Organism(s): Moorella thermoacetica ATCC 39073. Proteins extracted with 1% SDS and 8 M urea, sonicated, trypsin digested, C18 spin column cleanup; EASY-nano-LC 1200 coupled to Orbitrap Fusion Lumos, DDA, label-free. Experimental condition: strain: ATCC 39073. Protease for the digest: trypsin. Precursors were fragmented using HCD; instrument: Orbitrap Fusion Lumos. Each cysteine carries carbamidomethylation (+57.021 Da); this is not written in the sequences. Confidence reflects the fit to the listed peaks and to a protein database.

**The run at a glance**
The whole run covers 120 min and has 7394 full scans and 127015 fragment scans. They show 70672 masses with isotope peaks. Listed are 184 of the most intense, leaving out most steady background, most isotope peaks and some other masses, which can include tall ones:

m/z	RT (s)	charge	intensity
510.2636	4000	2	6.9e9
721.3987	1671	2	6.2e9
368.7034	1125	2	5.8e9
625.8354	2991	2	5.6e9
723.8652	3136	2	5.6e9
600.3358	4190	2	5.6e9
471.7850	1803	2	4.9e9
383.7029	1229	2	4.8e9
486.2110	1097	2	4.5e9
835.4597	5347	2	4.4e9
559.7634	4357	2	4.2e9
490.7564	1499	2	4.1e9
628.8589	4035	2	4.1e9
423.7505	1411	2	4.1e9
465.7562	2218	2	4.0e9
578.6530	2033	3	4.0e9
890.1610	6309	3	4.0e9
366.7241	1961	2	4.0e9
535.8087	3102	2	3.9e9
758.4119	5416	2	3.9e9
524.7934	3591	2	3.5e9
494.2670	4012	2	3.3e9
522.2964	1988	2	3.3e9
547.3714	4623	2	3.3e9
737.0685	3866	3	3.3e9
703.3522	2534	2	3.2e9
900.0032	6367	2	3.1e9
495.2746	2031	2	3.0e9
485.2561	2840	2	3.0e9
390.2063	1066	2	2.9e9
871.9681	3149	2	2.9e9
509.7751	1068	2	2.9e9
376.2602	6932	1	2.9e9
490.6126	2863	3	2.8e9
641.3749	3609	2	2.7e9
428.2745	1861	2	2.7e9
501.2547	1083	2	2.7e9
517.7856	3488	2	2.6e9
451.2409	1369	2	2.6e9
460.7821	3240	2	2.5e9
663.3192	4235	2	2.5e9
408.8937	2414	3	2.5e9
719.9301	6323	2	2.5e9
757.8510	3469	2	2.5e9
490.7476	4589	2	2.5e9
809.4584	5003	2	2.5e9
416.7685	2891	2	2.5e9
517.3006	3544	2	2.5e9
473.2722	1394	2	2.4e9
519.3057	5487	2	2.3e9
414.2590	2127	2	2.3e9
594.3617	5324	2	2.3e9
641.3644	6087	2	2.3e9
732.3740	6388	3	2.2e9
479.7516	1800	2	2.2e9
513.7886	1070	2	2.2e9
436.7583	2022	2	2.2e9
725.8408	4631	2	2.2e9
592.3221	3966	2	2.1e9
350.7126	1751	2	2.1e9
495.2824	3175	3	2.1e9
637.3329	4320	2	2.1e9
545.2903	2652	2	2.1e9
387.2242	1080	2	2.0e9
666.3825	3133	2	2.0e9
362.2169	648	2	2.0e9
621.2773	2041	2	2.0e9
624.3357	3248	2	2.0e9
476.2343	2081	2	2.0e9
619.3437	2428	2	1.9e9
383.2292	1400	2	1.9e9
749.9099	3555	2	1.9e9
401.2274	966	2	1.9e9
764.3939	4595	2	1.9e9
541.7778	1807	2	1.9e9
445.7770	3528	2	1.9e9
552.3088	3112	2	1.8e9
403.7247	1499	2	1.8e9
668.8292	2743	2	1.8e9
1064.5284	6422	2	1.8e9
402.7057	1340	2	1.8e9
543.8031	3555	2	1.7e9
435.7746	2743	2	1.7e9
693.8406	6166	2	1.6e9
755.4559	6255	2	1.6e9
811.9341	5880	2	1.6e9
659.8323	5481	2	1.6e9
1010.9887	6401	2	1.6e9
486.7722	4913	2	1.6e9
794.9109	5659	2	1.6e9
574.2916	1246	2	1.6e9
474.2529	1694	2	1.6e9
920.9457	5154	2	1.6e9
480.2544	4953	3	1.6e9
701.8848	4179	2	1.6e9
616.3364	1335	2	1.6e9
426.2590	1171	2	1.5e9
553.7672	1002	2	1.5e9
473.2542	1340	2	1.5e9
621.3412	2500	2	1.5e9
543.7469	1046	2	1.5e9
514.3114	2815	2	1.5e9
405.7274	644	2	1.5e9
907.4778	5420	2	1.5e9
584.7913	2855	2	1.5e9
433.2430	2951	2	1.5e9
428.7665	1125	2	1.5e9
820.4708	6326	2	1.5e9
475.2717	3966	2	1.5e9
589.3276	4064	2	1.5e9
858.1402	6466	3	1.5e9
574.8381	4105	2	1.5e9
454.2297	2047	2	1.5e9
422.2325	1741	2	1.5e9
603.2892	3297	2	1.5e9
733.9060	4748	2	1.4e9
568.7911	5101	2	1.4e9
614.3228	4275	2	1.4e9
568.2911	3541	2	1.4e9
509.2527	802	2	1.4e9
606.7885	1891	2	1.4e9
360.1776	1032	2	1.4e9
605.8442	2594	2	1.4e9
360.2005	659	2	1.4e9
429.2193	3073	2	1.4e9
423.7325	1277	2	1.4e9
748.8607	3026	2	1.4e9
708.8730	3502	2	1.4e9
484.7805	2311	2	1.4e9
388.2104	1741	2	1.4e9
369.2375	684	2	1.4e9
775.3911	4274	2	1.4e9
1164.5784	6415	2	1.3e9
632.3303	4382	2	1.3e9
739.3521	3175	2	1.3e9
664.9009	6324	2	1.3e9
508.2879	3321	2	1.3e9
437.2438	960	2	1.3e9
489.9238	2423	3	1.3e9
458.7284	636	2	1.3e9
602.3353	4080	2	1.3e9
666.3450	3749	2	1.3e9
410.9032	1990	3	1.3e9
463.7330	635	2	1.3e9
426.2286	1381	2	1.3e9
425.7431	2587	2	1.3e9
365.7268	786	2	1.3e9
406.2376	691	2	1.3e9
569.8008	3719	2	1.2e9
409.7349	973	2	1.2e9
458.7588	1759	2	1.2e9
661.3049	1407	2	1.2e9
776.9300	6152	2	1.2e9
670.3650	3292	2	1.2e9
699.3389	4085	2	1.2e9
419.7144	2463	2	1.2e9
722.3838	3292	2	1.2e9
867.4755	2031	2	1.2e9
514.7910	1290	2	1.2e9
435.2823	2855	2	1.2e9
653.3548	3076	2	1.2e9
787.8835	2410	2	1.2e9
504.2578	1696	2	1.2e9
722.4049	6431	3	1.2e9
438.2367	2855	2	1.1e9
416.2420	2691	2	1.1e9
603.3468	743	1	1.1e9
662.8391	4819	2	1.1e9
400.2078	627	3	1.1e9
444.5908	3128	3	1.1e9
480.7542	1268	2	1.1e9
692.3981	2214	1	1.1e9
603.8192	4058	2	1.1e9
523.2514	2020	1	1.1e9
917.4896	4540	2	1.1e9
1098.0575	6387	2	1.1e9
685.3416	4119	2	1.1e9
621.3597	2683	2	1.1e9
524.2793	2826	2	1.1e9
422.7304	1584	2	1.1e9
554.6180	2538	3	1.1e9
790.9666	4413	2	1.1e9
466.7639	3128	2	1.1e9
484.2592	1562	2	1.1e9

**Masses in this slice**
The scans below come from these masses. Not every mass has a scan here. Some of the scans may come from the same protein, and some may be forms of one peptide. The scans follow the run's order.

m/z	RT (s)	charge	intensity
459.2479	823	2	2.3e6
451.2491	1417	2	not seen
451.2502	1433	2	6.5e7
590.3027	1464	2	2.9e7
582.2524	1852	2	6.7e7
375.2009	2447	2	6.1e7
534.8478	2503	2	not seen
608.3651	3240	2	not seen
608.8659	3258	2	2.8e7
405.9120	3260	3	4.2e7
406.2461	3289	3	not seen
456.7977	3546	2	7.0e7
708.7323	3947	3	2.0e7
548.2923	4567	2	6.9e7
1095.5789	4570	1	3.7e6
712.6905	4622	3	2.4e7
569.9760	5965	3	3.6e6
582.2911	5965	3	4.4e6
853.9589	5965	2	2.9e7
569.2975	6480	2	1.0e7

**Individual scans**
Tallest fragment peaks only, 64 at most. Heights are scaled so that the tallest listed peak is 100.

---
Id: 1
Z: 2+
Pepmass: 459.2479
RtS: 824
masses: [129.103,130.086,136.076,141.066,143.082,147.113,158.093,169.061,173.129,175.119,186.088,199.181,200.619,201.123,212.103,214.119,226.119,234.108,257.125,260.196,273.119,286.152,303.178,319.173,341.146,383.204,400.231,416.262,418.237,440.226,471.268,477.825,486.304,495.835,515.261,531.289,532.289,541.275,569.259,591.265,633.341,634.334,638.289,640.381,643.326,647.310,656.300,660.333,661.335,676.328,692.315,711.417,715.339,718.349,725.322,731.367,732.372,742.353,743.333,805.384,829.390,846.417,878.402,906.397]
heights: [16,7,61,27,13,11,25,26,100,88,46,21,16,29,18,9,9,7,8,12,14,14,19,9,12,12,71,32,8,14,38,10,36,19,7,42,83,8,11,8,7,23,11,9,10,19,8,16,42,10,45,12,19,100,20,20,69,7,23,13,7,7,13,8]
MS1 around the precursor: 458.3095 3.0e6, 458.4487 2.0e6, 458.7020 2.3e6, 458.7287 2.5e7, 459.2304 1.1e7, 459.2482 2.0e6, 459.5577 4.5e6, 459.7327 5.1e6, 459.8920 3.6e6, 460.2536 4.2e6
Annotated peaks: 175.119 y1, 486.304 y4, 633.341 y5, 143.082 b2, 214.119 b3, 158.093 y1-NH3, 640.381 y6-CH4SO, 711.417 y7-CH4SO
Peptide: AAAAM[Oxidation]PLTR 90%
Probable co-eluting peptide: RPGEESSYAPQR, charge 3, m/z 459.56; its peaks: 303.178 y2, 400.231 y3, 440.226 b4, 471.268 y4, 634.334 y5, 656.300 b6, 743.333 b7, 906.397 b8

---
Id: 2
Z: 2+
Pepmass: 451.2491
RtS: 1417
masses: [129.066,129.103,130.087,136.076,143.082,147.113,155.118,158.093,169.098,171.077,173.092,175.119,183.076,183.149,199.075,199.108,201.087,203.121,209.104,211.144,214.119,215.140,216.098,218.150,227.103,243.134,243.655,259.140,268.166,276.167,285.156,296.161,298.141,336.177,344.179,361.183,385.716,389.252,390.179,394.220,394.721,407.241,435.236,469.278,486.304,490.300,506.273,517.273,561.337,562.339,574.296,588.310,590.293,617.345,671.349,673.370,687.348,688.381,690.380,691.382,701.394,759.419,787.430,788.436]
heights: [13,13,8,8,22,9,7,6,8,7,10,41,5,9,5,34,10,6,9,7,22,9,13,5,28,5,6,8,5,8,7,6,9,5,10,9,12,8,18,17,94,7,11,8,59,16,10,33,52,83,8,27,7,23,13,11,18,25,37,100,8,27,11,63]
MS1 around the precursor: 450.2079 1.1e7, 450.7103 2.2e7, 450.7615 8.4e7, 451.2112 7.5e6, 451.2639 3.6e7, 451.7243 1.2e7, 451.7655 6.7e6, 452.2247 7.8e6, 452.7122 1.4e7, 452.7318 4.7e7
Compared with scan 1, the neutral mass is about 16.00 Da lighter. Recurring here: that scan's b2, b3, y1 and y4. Shifted by that mass: that scan's y5 to 617.345.
Annotated peaks: 175.119 y1, 276.167 y2, 389.252 y3, 486.304 y4, 243.655 y4^2, 617.345 y5, 688.381 y6, 759.419 y7, 143.082 b2, 214.119 b3, 285.156 b4, 158.093 y1-NH3, 259.140 y2-NH3, 469.278 y4-NH3
Peptide: AAAAMPLTR 99%
Probable co-eluting peptide: IPEATITR, charge 2, m/z 450.76; its peaks: 211.144 b2, 490.300 y4, 561.337 y5, 690.380 y6, 787.430 y7

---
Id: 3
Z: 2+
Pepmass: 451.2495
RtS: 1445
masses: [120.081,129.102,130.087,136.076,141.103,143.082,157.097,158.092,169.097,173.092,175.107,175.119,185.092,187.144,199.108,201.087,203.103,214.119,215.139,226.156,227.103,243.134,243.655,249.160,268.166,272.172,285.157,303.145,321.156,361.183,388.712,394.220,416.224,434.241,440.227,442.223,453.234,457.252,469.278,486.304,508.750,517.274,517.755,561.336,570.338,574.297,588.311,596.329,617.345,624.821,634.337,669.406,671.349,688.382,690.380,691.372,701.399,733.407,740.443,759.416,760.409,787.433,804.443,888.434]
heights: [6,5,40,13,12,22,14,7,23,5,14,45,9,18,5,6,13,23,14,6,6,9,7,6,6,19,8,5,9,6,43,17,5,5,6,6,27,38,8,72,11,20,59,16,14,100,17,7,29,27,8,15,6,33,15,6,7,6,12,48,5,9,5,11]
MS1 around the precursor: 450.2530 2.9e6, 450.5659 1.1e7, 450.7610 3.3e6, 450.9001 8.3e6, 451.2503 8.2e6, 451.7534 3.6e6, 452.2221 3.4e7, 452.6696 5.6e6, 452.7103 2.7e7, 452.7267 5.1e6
Same precursor as scan 2 and at about the same time. Recurring here: that scan's b3, b4, y1, y4, y4^2, y5, y6 and y7.
Annotated peaks: 175.119 y1, 486.304 y4, 243.655 y4^2, 617.345 y5, 688.382 y6, 759.416 y7, 143.082 b2, 214.119 b3, 285.157 b4, 158.092 y1-NH3, 469.278 y4-NH3, 671.349 y6-NH3
Peptide: AAAAMPLTR 99%

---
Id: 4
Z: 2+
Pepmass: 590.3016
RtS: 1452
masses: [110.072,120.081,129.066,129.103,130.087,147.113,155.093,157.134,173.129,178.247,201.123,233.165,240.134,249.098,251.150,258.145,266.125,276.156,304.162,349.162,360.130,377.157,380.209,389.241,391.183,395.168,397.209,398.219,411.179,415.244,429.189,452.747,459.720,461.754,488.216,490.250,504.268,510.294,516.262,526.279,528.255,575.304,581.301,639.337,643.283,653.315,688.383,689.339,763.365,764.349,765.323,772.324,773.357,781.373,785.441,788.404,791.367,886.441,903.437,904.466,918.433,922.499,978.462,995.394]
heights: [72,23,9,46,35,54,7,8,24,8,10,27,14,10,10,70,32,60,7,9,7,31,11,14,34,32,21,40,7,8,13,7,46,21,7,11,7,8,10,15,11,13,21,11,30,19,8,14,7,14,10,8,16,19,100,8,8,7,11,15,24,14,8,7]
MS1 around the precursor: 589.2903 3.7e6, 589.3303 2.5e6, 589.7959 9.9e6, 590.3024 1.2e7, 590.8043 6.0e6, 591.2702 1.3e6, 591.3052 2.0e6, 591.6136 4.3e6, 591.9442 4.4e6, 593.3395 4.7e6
Annotated peaks: 147.113 y1, 276.156 y2, 389.241 y3, 504.268 y4, 575.304 y5, 688.383 y6, 785.441 y7, 922.499 y8, 461.754 y8^2, 395.168 b3, 791.367 b7, 129.103 y1-H2O, 130.087 y1-NH3, 258.145 y2-H2O, 452.747 y8-H2O^2, 377.157 b3-H2O, 773.357 b7-H2O, 886.441 b8-H2O, 581.301 precursor-H2O^2, 266.125 internal QH, 397.209 internal PLAD, 510.294 internal PLADL, 639.337 internal PLADLE, 110.072 immonium H
Peptide: EQHPLADLEK 90%
Probable co-eluting peptide: FLHQYVDEK, charge 2, m/z 589.80; its peaks: 391.183 y3, 398.219 b3, 490.250 y4, 526.279 b4, 653.315 y5, 689.339 b5, 781.373 y6, 788.404 b6, 903.437 b7, 918.433 y7

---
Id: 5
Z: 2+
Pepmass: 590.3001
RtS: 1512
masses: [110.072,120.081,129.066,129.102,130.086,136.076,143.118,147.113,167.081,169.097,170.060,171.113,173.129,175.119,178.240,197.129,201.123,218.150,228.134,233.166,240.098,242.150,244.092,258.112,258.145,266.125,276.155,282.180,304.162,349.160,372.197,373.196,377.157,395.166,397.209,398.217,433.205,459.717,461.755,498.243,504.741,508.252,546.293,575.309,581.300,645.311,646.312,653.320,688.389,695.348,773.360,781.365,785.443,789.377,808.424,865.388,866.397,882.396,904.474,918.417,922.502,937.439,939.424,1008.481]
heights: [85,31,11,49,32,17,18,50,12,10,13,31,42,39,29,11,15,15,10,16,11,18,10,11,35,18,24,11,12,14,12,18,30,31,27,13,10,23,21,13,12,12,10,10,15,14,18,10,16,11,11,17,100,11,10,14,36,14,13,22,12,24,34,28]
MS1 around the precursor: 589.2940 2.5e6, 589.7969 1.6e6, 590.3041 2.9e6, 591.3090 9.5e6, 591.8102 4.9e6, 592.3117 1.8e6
Same precursor as scan 4. Recurring here: that scan's b3, y1, y2, y5, y6, y7, y8 and y8^2.
Annotated peaks: 147.113 y1, 276.155 y2, 575.309 y5, 688.389 y6, 785.443 y7, 922.502 y8, 461.755 y8^2, 258.112 b2, 395.166 b3, 129.102 y1-H2O, 130.086 y1-NH3, 258.145 y2-H2O, 240.098 b2-H2O, 377.157 b3-H2O, 773.360 b7-H2O, 508.252 b9-H2O^2, 581.300 precursor-H2O^2, 282.180 internal PLA, 397.209 internal PLAD, 110.072 immonium H
Peptide: EQHPLADLEK 90%

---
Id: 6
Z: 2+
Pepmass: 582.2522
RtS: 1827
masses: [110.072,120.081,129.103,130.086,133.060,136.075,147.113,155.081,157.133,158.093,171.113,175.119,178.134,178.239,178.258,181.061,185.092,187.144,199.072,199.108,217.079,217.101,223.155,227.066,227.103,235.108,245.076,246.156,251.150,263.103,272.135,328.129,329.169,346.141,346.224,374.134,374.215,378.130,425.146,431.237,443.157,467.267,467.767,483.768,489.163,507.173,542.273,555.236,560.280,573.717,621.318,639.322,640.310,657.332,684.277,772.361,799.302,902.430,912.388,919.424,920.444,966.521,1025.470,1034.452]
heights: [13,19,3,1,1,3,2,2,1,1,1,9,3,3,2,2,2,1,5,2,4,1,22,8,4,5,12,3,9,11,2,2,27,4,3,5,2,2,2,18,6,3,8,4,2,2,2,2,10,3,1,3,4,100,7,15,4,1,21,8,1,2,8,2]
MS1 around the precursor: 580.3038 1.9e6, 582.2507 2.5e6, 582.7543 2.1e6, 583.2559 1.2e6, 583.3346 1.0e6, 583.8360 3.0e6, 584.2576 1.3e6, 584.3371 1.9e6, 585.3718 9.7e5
Annotated peaks: 175.119 y1, 246.156 y2, 374.215 y3, 431.237 y4, 560.280 y5, 657.332 y6, 329.169 y6^2, 772.361 y7, 919.424 y8, 1034.452 y9, 245.076 b2, 507.173 b4, 158.093 y1-NH3, 542.273 y5-H2O, 639.322 y6-H2O, 640.310 y6-NH3, 227.066 b2-H2O, 374.134 b3-H2O, 489.163 b4-H2O, 199.108 internal PE-CO, 227.103 internal PE, 235.108 internal DF-CO, 263.103 internal DF, 378.130 internal DFD, 120.081 immonium F
Peptide: EDFDPEGQAR 99%

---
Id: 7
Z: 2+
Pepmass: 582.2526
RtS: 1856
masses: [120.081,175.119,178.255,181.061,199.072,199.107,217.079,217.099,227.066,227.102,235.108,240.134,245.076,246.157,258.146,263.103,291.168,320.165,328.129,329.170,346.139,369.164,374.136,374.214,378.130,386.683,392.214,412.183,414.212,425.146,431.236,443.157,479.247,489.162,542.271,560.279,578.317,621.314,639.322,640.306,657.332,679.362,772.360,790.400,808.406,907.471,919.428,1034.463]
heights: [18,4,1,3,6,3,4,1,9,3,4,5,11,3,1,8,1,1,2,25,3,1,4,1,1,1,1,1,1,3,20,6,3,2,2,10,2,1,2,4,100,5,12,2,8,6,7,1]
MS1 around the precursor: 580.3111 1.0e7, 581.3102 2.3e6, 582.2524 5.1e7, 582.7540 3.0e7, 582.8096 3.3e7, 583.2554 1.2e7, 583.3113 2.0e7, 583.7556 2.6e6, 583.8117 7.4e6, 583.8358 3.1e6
Same precursor as scan 6 and at about the same time. The peaks in common include scan 6's y3, y4, y5, y6, y6^2, y7, y8 and y9.
Annotated peaks: 175.119 y1, 246.157 y2, 374.214 y3, 431.236 y4, 560.279 y5, 657.332 y6, 329.170 y6^2, 772.360 y7, 386.683 y7^2, 919.428 y8, 1034.463 y9, 245.076 b2, 414.212 y4-NH3, 542.271 y5-H2O, 639.322 y6-H2O, 640.306 y6-NH3, 320.165 y6-H2O^2, 227.066 b2-H2O, 374.136 b3-H2O, 489.162 b4-H2O, 199.107 internal PE-CO, 227.102 internal PE, 235.108 internal DF-CO, 263.103 internal DF, 378.130 internal DFD, 412.183 internal PEGQ, 120.081 immonium F
Peptide: EDFDPEGQAR 99%
Probable co-eluting peptide: GSIVETVSTSGK, charge 2, m/z 582.81; its peaks: 258.146 b3, 291.168 y3, 392.214 y4, 479.247 y5, 578.317 y6, 679.362 y7, 808.406 y8, 907.471 y9

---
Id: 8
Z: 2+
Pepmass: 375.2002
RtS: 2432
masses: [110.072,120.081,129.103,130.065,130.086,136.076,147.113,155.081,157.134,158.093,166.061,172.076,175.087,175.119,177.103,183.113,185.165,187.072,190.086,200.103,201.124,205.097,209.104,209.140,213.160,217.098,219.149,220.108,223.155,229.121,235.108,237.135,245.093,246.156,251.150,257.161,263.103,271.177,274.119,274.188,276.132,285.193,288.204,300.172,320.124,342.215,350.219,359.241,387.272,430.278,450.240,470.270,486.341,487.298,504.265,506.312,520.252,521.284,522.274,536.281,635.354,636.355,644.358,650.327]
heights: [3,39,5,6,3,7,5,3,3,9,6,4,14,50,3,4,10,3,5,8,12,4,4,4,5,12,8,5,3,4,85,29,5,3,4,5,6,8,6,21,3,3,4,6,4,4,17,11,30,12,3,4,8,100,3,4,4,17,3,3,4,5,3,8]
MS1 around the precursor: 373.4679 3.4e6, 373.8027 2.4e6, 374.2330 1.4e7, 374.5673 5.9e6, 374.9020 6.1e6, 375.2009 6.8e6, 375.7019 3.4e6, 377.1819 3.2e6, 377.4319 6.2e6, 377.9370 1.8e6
Annotated peaks: 175.119 y1, 288.204 y2, 359.241 y3, 430.278 y4, 487.298 y5, 263.103 b2, 320.124 b3, 158.093 y1-NH3, 271.177 y2-NH3, 342.215 y3-NH3, 470.270 y5-NH3, 245.093 b2-H2O, 235.108 a2, 177.103 internal FG-CO, 200.103 internal GAA, 205.097 internal FG, 276.132 internal FGA, 120.081 immonium F
Peptide: DFGAALR 99%
Probable co-eluting peptide: VHIVGEVLVR, charge 3, m/z 374.23; its peaks: 237.135 b2, 274.188 y2, 350.219 b3, 387.272 y3, 486.341 y4, 506.312 b5, 635.354 b6

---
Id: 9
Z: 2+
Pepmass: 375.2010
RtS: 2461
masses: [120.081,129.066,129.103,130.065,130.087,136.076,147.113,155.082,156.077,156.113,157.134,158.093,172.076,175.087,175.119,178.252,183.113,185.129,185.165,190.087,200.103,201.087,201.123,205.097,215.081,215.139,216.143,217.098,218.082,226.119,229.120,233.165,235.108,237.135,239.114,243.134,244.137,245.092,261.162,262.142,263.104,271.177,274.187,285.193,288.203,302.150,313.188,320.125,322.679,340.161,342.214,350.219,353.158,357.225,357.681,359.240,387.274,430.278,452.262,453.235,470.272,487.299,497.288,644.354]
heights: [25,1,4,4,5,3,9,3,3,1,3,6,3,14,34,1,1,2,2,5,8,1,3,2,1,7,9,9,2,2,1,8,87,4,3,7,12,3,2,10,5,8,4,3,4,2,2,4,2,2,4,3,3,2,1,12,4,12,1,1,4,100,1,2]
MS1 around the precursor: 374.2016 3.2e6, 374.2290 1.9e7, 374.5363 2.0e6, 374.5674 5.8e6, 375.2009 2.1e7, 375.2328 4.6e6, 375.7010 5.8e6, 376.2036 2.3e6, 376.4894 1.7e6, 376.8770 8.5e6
Same precursor as scan 8 and at about the same time. The peaks in common include scan 8's b2, b3, y1, y2, y3, y4 and y5.
Annotated peaks: 175.119 y1, 288.203 y2, 359.240 y3, 430.278 y4, 487.299 y5, 263.104 b2, 320.125 b3, 158.093 y1-NH3, 271.177 y2-NH3, 342.214 y3-NH3, 470.272 y5-NH3, 245.092 b2-H2O, 235.108 a2, 129.066 internal GA, 157.134 internal AL-CO, 185.129 internal AL, 200.103 internal GAA, 205.097 internal FG, 313.188 internal GAAL, 120.081 immonium F
Peptide: DFGAALR 99%

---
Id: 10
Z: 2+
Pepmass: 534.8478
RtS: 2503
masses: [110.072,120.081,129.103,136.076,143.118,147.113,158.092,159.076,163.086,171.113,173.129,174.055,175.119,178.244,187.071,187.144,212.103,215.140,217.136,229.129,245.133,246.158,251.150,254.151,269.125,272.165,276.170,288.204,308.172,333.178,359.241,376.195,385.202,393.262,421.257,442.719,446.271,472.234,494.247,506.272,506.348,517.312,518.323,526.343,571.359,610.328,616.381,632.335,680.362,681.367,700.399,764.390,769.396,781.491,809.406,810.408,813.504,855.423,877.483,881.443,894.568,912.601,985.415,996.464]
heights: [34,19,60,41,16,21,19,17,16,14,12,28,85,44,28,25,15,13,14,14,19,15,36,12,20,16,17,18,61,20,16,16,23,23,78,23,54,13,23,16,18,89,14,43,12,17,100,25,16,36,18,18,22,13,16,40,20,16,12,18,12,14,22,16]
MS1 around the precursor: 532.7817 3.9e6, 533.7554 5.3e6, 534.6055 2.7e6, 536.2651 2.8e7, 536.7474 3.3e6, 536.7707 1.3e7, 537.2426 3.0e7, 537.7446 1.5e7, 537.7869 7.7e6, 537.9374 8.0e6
Annotated peaks: 175.119 y1, 288.204 y2, 813.504 y7, 912.601 y8, 571.359 b5, 781.491 b7, 894.568 b8, 158.092 y1-NH3, 526.343 precursor-NH3^2
Peptide: RVTTLPLLR 90%

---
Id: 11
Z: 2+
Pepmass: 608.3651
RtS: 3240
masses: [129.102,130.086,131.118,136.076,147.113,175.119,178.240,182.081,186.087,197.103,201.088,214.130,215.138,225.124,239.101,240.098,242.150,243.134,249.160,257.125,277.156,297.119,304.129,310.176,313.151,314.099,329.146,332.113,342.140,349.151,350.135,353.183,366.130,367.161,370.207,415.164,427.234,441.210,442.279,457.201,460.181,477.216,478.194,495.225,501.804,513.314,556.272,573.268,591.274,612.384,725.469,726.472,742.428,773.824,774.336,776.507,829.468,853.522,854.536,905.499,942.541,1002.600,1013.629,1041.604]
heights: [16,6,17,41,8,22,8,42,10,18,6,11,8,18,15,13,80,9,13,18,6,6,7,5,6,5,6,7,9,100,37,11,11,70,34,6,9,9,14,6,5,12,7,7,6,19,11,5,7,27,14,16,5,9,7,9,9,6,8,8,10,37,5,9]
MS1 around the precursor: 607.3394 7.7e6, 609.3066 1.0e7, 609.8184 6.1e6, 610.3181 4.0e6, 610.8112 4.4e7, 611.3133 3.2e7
Annotated peaks: 175.119 y1, 776.507 y6, 1002.600 y8, 501.804 y8^2, 214.130 b2, 942.541 b8, 1041.604 b9, 197.103 b2-NH3, 136.076 immonium Y
Peptide: GRPEYLILVR 99%

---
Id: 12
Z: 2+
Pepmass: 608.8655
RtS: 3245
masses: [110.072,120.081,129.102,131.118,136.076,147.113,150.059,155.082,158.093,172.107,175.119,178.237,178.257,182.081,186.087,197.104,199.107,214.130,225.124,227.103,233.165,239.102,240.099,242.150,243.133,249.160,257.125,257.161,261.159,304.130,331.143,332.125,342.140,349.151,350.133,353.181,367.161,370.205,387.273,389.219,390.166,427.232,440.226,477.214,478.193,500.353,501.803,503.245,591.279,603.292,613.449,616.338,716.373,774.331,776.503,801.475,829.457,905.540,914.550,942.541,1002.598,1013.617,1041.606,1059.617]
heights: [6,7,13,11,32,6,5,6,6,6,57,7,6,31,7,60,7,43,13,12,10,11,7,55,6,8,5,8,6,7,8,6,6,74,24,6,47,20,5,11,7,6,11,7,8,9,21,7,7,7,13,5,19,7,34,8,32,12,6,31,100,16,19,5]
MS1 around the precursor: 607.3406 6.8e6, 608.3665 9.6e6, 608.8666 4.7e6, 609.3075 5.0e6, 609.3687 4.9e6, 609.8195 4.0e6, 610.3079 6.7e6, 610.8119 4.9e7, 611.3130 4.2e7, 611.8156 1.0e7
Annotated peaks: 175.119 y1, 387.273 y3, 500.353 y4, 776.503 y6, 905.540 y7, 1002.598 y8, 501.803 y8^2, 214.130 b2, 440.226 b4, 603.292 b5, 716.373 b6, 829.457 b7, 942.541 b8, 1041.606 b9, 158.093 y1-NH3, 257.161 y2-NH3, 197.104 b2-NH3, 914.550 a8, 1013.617 a9, 199.107 internal PE-CO, 227.103 internal PE, 390.166 internal PEY, 616.338 internal PEYLI, 136.076 immonium Y
Peptide: GRPEYLILVR picked at isotope +1 99%

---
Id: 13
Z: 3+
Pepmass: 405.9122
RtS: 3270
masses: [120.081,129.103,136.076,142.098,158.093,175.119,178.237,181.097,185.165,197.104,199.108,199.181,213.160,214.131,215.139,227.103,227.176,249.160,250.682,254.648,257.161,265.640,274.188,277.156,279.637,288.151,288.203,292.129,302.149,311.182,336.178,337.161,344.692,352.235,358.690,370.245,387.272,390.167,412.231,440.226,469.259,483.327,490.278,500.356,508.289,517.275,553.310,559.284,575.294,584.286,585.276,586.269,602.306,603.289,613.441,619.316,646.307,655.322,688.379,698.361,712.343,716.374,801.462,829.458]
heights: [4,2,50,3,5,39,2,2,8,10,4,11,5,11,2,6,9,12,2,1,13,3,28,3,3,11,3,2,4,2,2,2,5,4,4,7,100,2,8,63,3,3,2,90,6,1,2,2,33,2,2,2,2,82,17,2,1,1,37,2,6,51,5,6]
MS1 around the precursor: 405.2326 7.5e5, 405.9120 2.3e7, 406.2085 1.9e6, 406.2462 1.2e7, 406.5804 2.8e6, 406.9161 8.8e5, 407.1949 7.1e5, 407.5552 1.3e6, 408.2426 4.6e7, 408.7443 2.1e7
Annotated peaks: 175.119 y1, 274.188 y2, 387.272 y3, 500.356 y4, 250.682 y4^2, 613.441 y5, 214.131 b2, 311.182 b3, 440.226 b4, 603.289 b5, 302.149 b5^2, 716.374 b6, 358.690 b6^2, 829.458 b7, 158.093 y1-NH3, 257.161 y2-NH3, 370.245 y3-NH3, 483.327 y4-NH3, 197.104 b2-NH3, 585.276 b5-H2O, 586.269 b5-NH3, 698.361 b6-H2O, 412.231 a4, 575.294 a5, 688.379 a6, 801.462 a7, 185.165 internal LV-CO, 199.108 internal PE-CO, 199.181 internal LI-CO, 213.160 internal LV, 227.103 internal PE, 227.176 internal LI, 249.160 internal YL-CO, 277.156 internal YL, 390.167 internal PEY, 136.076 immonium Y
Peptide: GRPEYLILVR 99%

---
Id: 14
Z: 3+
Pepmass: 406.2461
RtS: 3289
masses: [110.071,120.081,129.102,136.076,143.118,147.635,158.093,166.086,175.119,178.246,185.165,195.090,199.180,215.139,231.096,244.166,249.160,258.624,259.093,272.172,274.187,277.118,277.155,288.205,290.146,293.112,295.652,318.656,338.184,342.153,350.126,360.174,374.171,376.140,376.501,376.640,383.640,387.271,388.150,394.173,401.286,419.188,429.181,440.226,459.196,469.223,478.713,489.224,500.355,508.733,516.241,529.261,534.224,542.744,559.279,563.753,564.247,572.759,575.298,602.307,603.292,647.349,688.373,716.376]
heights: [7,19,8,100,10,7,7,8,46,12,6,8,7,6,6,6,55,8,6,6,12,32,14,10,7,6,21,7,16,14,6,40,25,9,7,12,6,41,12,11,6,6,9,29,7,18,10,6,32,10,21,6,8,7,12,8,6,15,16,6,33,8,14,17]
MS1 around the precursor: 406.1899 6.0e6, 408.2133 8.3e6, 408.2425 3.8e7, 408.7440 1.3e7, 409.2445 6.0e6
Annotated peaks: 175.119 y1, 274.187 y2, 387.271 y3, 500.355 y4, 440.226 b4, 603.292 b5, 716.376 b6, 158.093 y1-NH3, 575.298 a5, 688.373 a6, 136.076 immonium Y
Peptide: GRPEYLILVR picked at isotope +1 99%

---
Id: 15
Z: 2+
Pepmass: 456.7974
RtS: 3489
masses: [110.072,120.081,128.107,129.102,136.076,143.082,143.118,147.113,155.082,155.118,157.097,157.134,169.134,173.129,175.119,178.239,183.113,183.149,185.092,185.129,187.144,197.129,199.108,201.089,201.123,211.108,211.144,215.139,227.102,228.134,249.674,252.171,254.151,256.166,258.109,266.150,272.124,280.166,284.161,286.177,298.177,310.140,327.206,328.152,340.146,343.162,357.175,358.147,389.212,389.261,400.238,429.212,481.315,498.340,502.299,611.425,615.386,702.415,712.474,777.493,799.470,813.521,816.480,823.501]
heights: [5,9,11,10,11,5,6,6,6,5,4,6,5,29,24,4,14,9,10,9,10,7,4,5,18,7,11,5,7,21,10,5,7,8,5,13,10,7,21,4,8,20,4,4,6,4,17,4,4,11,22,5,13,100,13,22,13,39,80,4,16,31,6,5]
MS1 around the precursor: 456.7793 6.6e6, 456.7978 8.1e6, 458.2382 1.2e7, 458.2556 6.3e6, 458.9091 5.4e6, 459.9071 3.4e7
Annotated peaks: 175.119 y1, 498.340 y4, 249.674 y4^2, 611.425 y5, 712.474 y6, 813.521 y7, 201.123 b2, 481.315 y4-NH3, 183.113 b2-H2O, 284.161 b3-H2O, 173.129 a2, 187.144 internal TL-CO, 197.129 internal TL-H2O, 215.139 internal TL
Peptide: VTTLPLLR 99%
Probable co-eluting peptide: LPSLLVDR, charge 2, m/z 456.78; its peaks: 211.144 b2, 298.177 b3, 389.212 y3, 502.299 y4, 615.386 y5, 702.415 y6, 799.470 y7

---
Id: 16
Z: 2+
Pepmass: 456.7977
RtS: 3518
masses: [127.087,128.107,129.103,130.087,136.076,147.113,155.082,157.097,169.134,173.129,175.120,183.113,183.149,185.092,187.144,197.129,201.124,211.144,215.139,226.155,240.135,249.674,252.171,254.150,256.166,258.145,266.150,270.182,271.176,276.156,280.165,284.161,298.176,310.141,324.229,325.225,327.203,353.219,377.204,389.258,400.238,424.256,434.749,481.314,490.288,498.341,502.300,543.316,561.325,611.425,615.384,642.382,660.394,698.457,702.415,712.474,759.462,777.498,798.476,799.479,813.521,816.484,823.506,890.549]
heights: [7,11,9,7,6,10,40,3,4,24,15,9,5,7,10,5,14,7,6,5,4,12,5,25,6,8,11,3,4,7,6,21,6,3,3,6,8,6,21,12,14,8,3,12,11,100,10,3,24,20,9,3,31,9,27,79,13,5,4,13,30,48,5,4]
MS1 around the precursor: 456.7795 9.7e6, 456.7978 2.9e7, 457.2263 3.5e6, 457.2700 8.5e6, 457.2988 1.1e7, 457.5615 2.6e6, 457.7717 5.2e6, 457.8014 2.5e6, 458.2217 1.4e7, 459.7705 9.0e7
Same precursor as scan 15 and at about the same time. The peaks in common include scan 15's b2, y1, y4, y4^2, y5, y6 and y7.
Annotated peaks: 175.120 y1, 498.341 y4, 249.674 y4^2, 611.425 y5, 712.474 y6, 813.521 y7, 201.124 b2, 271.176 y2-NH3, 481.314 y4-NH3, 183.113 b2-H2O, 284.161 b3-H2O, 173.129 a2, 324.229 internal LPL
Peptide: VTTLPLLR 99%
Probable co-eluting peptide: LPSLLVDR, charge 2, m/z 456.78; its peaks: 211.144 b2, 298.176 b3, 502.300 y4, 615.384 y5, 702.415 y6

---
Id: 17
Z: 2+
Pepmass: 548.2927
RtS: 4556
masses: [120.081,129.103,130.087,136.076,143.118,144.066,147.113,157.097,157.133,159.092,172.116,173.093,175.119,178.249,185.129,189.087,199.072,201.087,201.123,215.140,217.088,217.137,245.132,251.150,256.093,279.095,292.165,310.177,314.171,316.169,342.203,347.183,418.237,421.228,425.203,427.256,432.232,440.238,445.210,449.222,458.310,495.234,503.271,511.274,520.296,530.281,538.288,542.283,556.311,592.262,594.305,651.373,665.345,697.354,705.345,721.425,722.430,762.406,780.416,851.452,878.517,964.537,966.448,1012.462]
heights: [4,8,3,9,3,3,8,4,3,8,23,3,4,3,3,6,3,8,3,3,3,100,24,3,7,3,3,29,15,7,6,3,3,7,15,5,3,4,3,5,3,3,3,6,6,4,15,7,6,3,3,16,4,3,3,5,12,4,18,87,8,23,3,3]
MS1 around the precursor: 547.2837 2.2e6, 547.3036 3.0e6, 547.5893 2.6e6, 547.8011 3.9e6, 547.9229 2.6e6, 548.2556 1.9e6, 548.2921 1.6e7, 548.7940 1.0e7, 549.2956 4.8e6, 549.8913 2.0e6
Annotated peaks: 147.113 y1, 310.177 y2, 425.203 y3, 538.288 y4, 651.373 y5, 780.416 y6, 851.452 y7, 964.537 y8, 245.132 b2, 316.169 b3, 445.210 b4, 129.103 y1-H2O, 130.087 y1-NH3, 292.165 y2-H2O, 762.406 y6-H2O, 217.137 a2, 157.133 internal LA-CO, 173.093 internal AE-CO, 185.129 internal LA, 201.087 internal AE, 314.171 internal LAE, 342.203 internal ILD, 427.256 internal LAEI, 136.076 immonium Y
Peptide: MLAEILDYK 99%

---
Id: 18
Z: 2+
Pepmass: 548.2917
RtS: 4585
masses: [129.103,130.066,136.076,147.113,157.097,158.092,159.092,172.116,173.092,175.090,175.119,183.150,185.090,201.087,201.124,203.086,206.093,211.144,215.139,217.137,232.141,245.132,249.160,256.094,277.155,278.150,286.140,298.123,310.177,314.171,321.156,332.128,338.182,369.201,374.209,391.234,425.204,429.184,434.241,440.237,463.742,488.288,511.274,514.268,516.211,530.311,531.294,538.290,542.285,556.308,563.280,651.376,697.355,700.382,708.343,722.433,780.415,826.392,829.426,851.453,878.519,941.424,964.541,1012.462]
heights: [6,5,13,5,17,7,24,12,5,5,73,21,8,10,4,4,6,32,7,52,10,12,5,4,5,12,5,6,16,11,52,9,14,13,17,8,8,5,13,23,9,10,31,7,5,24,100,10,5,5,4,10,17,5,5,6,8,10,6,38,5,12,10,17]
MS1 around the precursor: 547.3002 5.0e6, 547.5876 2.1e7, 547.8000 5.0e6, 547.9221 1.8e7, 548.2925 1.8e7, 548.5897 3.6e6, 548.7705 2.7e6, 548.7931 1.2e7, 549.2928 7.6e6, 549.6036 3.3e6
Same precursor as scan 17 and at about the same time. Recurring here: scan 17's y1, y2, y3, y4, y5, y6, y7 and y8.
Annotated peaks: 147.113 y1, 310.177 y2, 425.204 y3, 538.290 y4, 651.376 y5, 780.415 y6, 851.453 y7, 964.541 y8, 245.132 b2, 129.103 y1-H2O, 217.137 a2, 136.076 immonium Y
Peptide: MLAEILDYK 99%

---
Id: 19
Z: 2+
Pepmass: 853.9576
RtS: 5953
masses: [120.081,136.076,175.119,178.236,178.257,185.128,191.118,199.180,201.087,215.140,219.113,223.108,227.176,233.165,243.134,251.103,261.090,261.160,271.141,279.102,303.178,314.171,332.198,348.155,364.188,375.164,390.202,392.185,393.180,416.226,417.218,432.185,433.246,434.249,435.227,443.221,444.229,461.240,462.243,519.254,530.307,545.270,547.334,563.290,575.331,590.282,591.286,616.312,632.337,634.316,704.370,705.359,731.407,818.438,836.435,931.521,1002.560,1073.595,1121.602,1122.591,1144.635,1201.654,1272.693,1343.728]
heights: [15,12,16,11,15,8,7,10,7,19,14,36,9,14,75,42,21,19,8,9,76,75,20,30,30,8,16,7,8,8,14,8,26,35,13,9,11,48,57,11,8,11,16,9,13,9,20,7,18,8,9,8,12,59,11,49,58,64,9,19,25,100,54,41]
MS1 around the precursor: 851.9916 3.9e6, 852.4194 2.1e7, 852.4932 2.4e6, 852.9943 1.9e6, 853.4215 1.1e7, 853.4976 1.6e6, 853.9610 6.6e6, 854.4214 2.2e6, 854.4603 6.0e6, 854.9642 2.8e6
Annotated peaks: 175.119 y1, 303.178 y2, 519.254 y4, 632.337 y5, 731.407 y6, 818.438 y7, 931.521 y8, 1002.560 y9, 1073.595 y10, 1144.635 y11, 1201.654 y12, 1272.693 y13, 1343.728 y14, 251.103 b2, 364.188 b3, 435.227 b4, 634.316 b7, 705.359 b8, 417.218 b4-H2O, 545.270 b6-H2O, 616.312 b7-H2O, 223.108 a2, 185.128 internal IA, 215.140 internal LT, 271.141 internal AAGA, 136.076 immonium Y
Peptide: SYIAAGAAAISVLTDQR 99%

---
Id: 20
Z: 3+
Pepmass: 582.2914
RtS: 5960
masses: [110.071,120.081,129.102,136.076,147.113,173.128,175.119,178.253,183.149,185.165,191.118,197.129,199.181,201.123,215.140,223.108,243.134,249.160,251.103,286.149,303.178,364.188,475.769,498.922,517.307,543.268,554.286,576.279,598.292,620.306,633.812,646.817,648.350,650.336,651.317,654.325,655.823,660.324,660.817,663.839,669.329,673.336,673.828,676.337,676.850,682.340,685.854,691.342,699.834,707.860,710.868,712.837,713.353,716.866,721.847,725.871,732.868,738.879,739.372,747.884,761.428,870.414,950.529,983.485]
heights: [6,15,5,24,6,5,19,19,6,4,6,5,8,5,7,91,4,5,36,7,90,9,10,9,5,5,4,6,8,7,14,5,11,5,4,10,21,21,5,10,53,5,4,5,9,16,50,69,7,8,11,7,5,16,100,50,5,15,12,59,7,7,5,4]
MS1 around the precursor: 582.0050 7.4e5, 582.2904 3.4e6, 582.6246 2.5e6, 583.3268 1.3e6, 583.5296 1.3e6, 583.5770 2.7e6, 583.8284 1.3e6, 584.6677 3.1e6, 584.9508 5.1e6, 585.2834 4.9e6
Annotated peaks: 175.119 y1, 303.178 y2, 620.306 y12^2, 655.823 y13^2, 691.342 y14^2, 747.884 y15^2, 498.922 y15^3, 251.103 b2, 364.188 b3, 286.149 y2-NH3, 646.817 y13-H2O^2, 682.340 y14-H2O^2, 738.879 y15-H2O^2, 739.372 y15-NH3^2, 223.108 a2, 173.128 internal IS-CO, 197.129 internal LT-H2O, 201.123 internal IS, 215.140 internal LT, 136.076 immonium Y
Peptide: SYIAAGAAAISVLTDQR + a calcium ion in place of two protons (+37.947 Da) (site open) 30%

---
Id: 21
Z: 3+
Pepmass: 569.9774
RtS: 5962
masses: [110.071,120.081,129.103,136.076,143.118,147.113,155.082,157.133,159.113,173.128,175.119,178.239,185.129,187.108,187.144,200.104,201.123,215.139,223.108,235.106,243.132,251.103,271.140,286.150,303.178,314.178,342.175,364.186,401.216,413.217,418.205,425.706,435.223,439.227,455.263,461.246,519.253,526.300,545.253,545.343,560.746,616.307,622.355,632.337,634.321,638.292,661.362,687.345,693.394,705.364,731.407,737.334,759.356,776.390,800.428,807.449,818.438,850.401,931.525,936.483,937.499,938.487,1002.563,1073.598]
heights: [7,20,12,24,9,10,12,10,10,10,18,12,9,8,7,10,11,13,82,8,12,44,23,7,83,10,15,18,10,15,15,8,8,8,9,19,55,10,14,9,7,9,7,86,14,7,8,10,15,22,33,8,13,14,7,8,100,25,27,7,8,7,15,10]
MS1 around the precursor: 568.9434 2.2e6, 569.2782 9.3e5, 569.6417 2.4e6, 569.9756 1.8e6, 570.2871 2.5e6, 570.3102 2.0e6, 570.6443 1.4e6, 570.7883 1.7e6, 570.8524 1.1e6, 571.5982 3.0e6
Annotated peaks: 175.119 y1, 303.178 y2, 418.205 y3, 519.253 y4, 632.337 y5, 731.407 y6, 818.438 y7, 931.525 y8, 1002.563 y9, 1073.598 y10, 251.103 b2, 364.186 b3, 435.223 b4, 634.321 b7, 705.364 b8, 776.390 b9, 286.150 y2-NH3, 800.428 y7-H2O, 616.307 b7-H2O, 687.345 b8-H2O, 223.108 a2, 157.133 internal IA-CO, 159.113 internal SV-CO, 173.128 internal IS-CO, 185.129 internal IA, 187.108 internal SV, 187.144 internal LT-CO, 200.104 internal AAG, 201.123 internal IS, 215.139 internal LT, 271.140 internal AAGA, 136.076 immonium Y
Peptide: SYIAAGAAAISVLTDQR picked at isotope +1 99%

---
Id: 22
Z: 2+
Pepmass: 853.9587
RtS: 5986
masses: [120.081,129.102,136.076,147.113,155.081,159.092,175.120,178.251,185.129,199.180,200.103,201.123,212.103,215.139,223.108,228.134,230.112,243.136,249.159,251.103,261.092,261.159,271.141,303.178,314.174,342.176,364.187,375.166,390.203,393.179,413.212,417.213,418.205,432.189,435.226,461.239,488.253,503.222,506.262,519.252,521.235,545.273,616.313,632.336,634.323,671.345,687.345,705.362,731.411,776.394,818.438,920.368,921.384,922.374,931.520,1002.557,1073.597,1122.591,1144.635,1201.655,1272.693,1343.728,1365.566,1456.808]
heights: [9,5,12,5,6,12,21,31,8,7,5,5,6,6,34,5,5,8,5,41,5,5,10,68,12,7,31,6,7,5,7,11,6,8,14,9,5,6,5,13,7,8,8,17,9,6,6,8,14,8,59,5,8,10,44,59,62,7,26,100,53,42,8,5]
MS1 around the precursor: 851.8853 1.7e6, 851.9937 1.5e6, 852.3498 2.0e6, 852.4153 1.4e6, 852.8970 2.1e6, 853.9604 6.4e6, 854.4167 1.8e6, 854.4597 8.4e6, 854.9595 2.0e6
The same precursor as scan 19. Recurring here: that scan's y7, y8, y9, y10, y11, y12, y13 and y14.
Annotated peaks: 175.120 y1, 303.178 y2, 418.205 y3, 519.252 y4, 632.336 y5, 731.411 y6, 818.438 y7, 931.520 y8, 1002.557 y9, 1073.597 y10, 1144.635 y11, 1201.655 y12, 1272.693 y13, 1343.728 y14, 1456.808 y15, 251.103 b2, 364.187 b3, 435.226 b4, 506.262 b5, 634.323 b7, 705.362 b8, 776.394 b9, 417.213 b4-H2O, 488.253 b5-H2O, 545.273 b6-H2O, 616.313 b7-H2O, 687.345 b8-H2O, 223.108 a2, 185.129 internal IA, 200.103 internal AAG, 201.123 internal IS, 215.139 internal LT, 271.141 internal AAGA, 136.076 immonium Y
Peptide: SYIAAGAAAISVLTDQR 99%

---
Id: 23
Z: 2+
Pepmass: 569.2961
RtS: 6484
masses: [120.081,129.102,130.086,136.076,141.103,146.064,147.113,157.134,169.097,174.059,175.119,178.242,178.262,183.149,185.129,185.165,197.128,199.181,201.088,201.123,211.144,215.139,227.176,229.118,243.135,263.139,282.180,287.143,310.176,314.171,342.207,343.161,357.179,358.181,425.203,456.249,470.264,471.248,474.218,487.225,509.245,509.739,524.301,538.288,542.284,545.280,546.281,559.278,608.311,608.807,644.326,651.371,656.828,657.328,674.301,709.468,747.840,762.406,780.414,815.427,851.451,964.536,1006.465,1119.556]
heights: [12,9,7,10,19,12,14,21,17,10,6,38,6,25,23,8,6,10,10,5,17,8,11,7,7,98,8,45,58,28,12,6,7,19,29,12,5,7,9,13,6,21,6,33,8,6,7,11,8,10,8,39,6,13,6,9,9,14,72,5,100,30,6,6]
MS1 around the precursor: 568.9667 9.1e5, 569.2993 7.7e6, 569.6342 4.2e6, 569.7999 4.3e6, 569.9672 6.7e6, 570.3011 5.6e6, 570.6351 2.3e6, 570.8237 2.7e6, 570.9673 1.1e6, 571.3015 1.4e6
Compared with scan 17, this peptide measures about 42.01 Da heavier. The peaks in common include scan 17's y1, y2, y3, y4, y5, y6, y7 and y8. Shifted by that mass: that scan's b2 to 287.143, b3 to 358.181, b4 to 487.225.
Annotated peaks: 147.113 y1, 310.176 y2, 425.203 y3, 538.288 y4, 651.371 y5, 780.414 y6, 851.451 y7, 964.536 y8, 174.059 b1, 287.143 b2, 358.181 b3, 487.225 b4, 129.102 y1-H2O, 130.086 y1-NH3, 762.406 y6-H2O, 146.064 a1, 157.134 internal LA-CO, 185.129 internal LA, 199.181 internal IL-CO, 201.088 internal AE, 201.123 internal LD-CO, 215.139 internal EI-CO, 227.176 internal IL, 229.118 internal LD, 243.135 internal EI, 314.171 internal LAE, 471.248 internal EILD, 136.076 immonium Y
Peptide: [Acetyl]-MLAEILDYK 99%

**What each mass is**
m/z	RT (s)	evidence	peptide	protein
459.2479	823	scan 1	AAAAM[Oxidation]PLTR	trpC
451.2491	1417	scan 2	AAAAMPLTR	trpC
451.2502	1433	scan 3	AAAAMPLTR	trpC
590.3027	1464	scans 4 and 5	EQHPLADLEK	trpC
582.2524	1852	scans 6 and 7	EDFDPEGQAR	trpC
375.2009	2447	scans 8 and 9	DFGAALR	trpC
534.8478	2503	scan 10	RVTTLPLLR	trpC
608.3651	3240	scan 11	GRPEYLILVR	trpC
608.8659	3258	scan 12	GRPEYLILVR picked at isotope +1	trpC
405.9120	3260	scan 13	GRPEYLILVR	trpC
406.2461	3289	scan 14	GRPEYLILVR picked at isotope +1	trpC
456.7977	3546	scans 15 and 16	VTTLPLLR	trpC
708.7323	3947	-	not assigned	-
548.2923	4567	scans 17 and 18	MLAEILDYK	trpC
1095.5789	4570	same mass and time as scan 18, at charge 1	MLAEILDYK	trpC
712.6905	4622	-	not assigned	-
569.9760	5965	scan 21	SYIAAGAAAISVLTDQR picked at isotope +1	trpC
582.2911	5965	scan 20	SYIAAGAAAISVLTDQR with a calcium ion in place of two protons (+37.947 Da); the site is not settled (only a guess)	trpC, if the peptide is right
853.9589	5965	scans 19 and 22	SYIAAGAAAISVLTDQR	trpC
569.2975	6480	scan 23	[Acetyl]-MLAEILDYK	trpC

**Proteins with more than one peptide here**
- Scans 1, 2, 3, 4, 5, 6, 7, 8, 9, 10, 11, 12, 13, 14, 15, 16, 17, 18, 19, 21, 22 and 23: 9 peptides of Indole-3-glycerol phosphate synthase (trpC, Q2RIT7). These scans cover residues 1-9, 18-43, 67-93 and 97-115 of its 259 residues. Scan 20 may belong here too.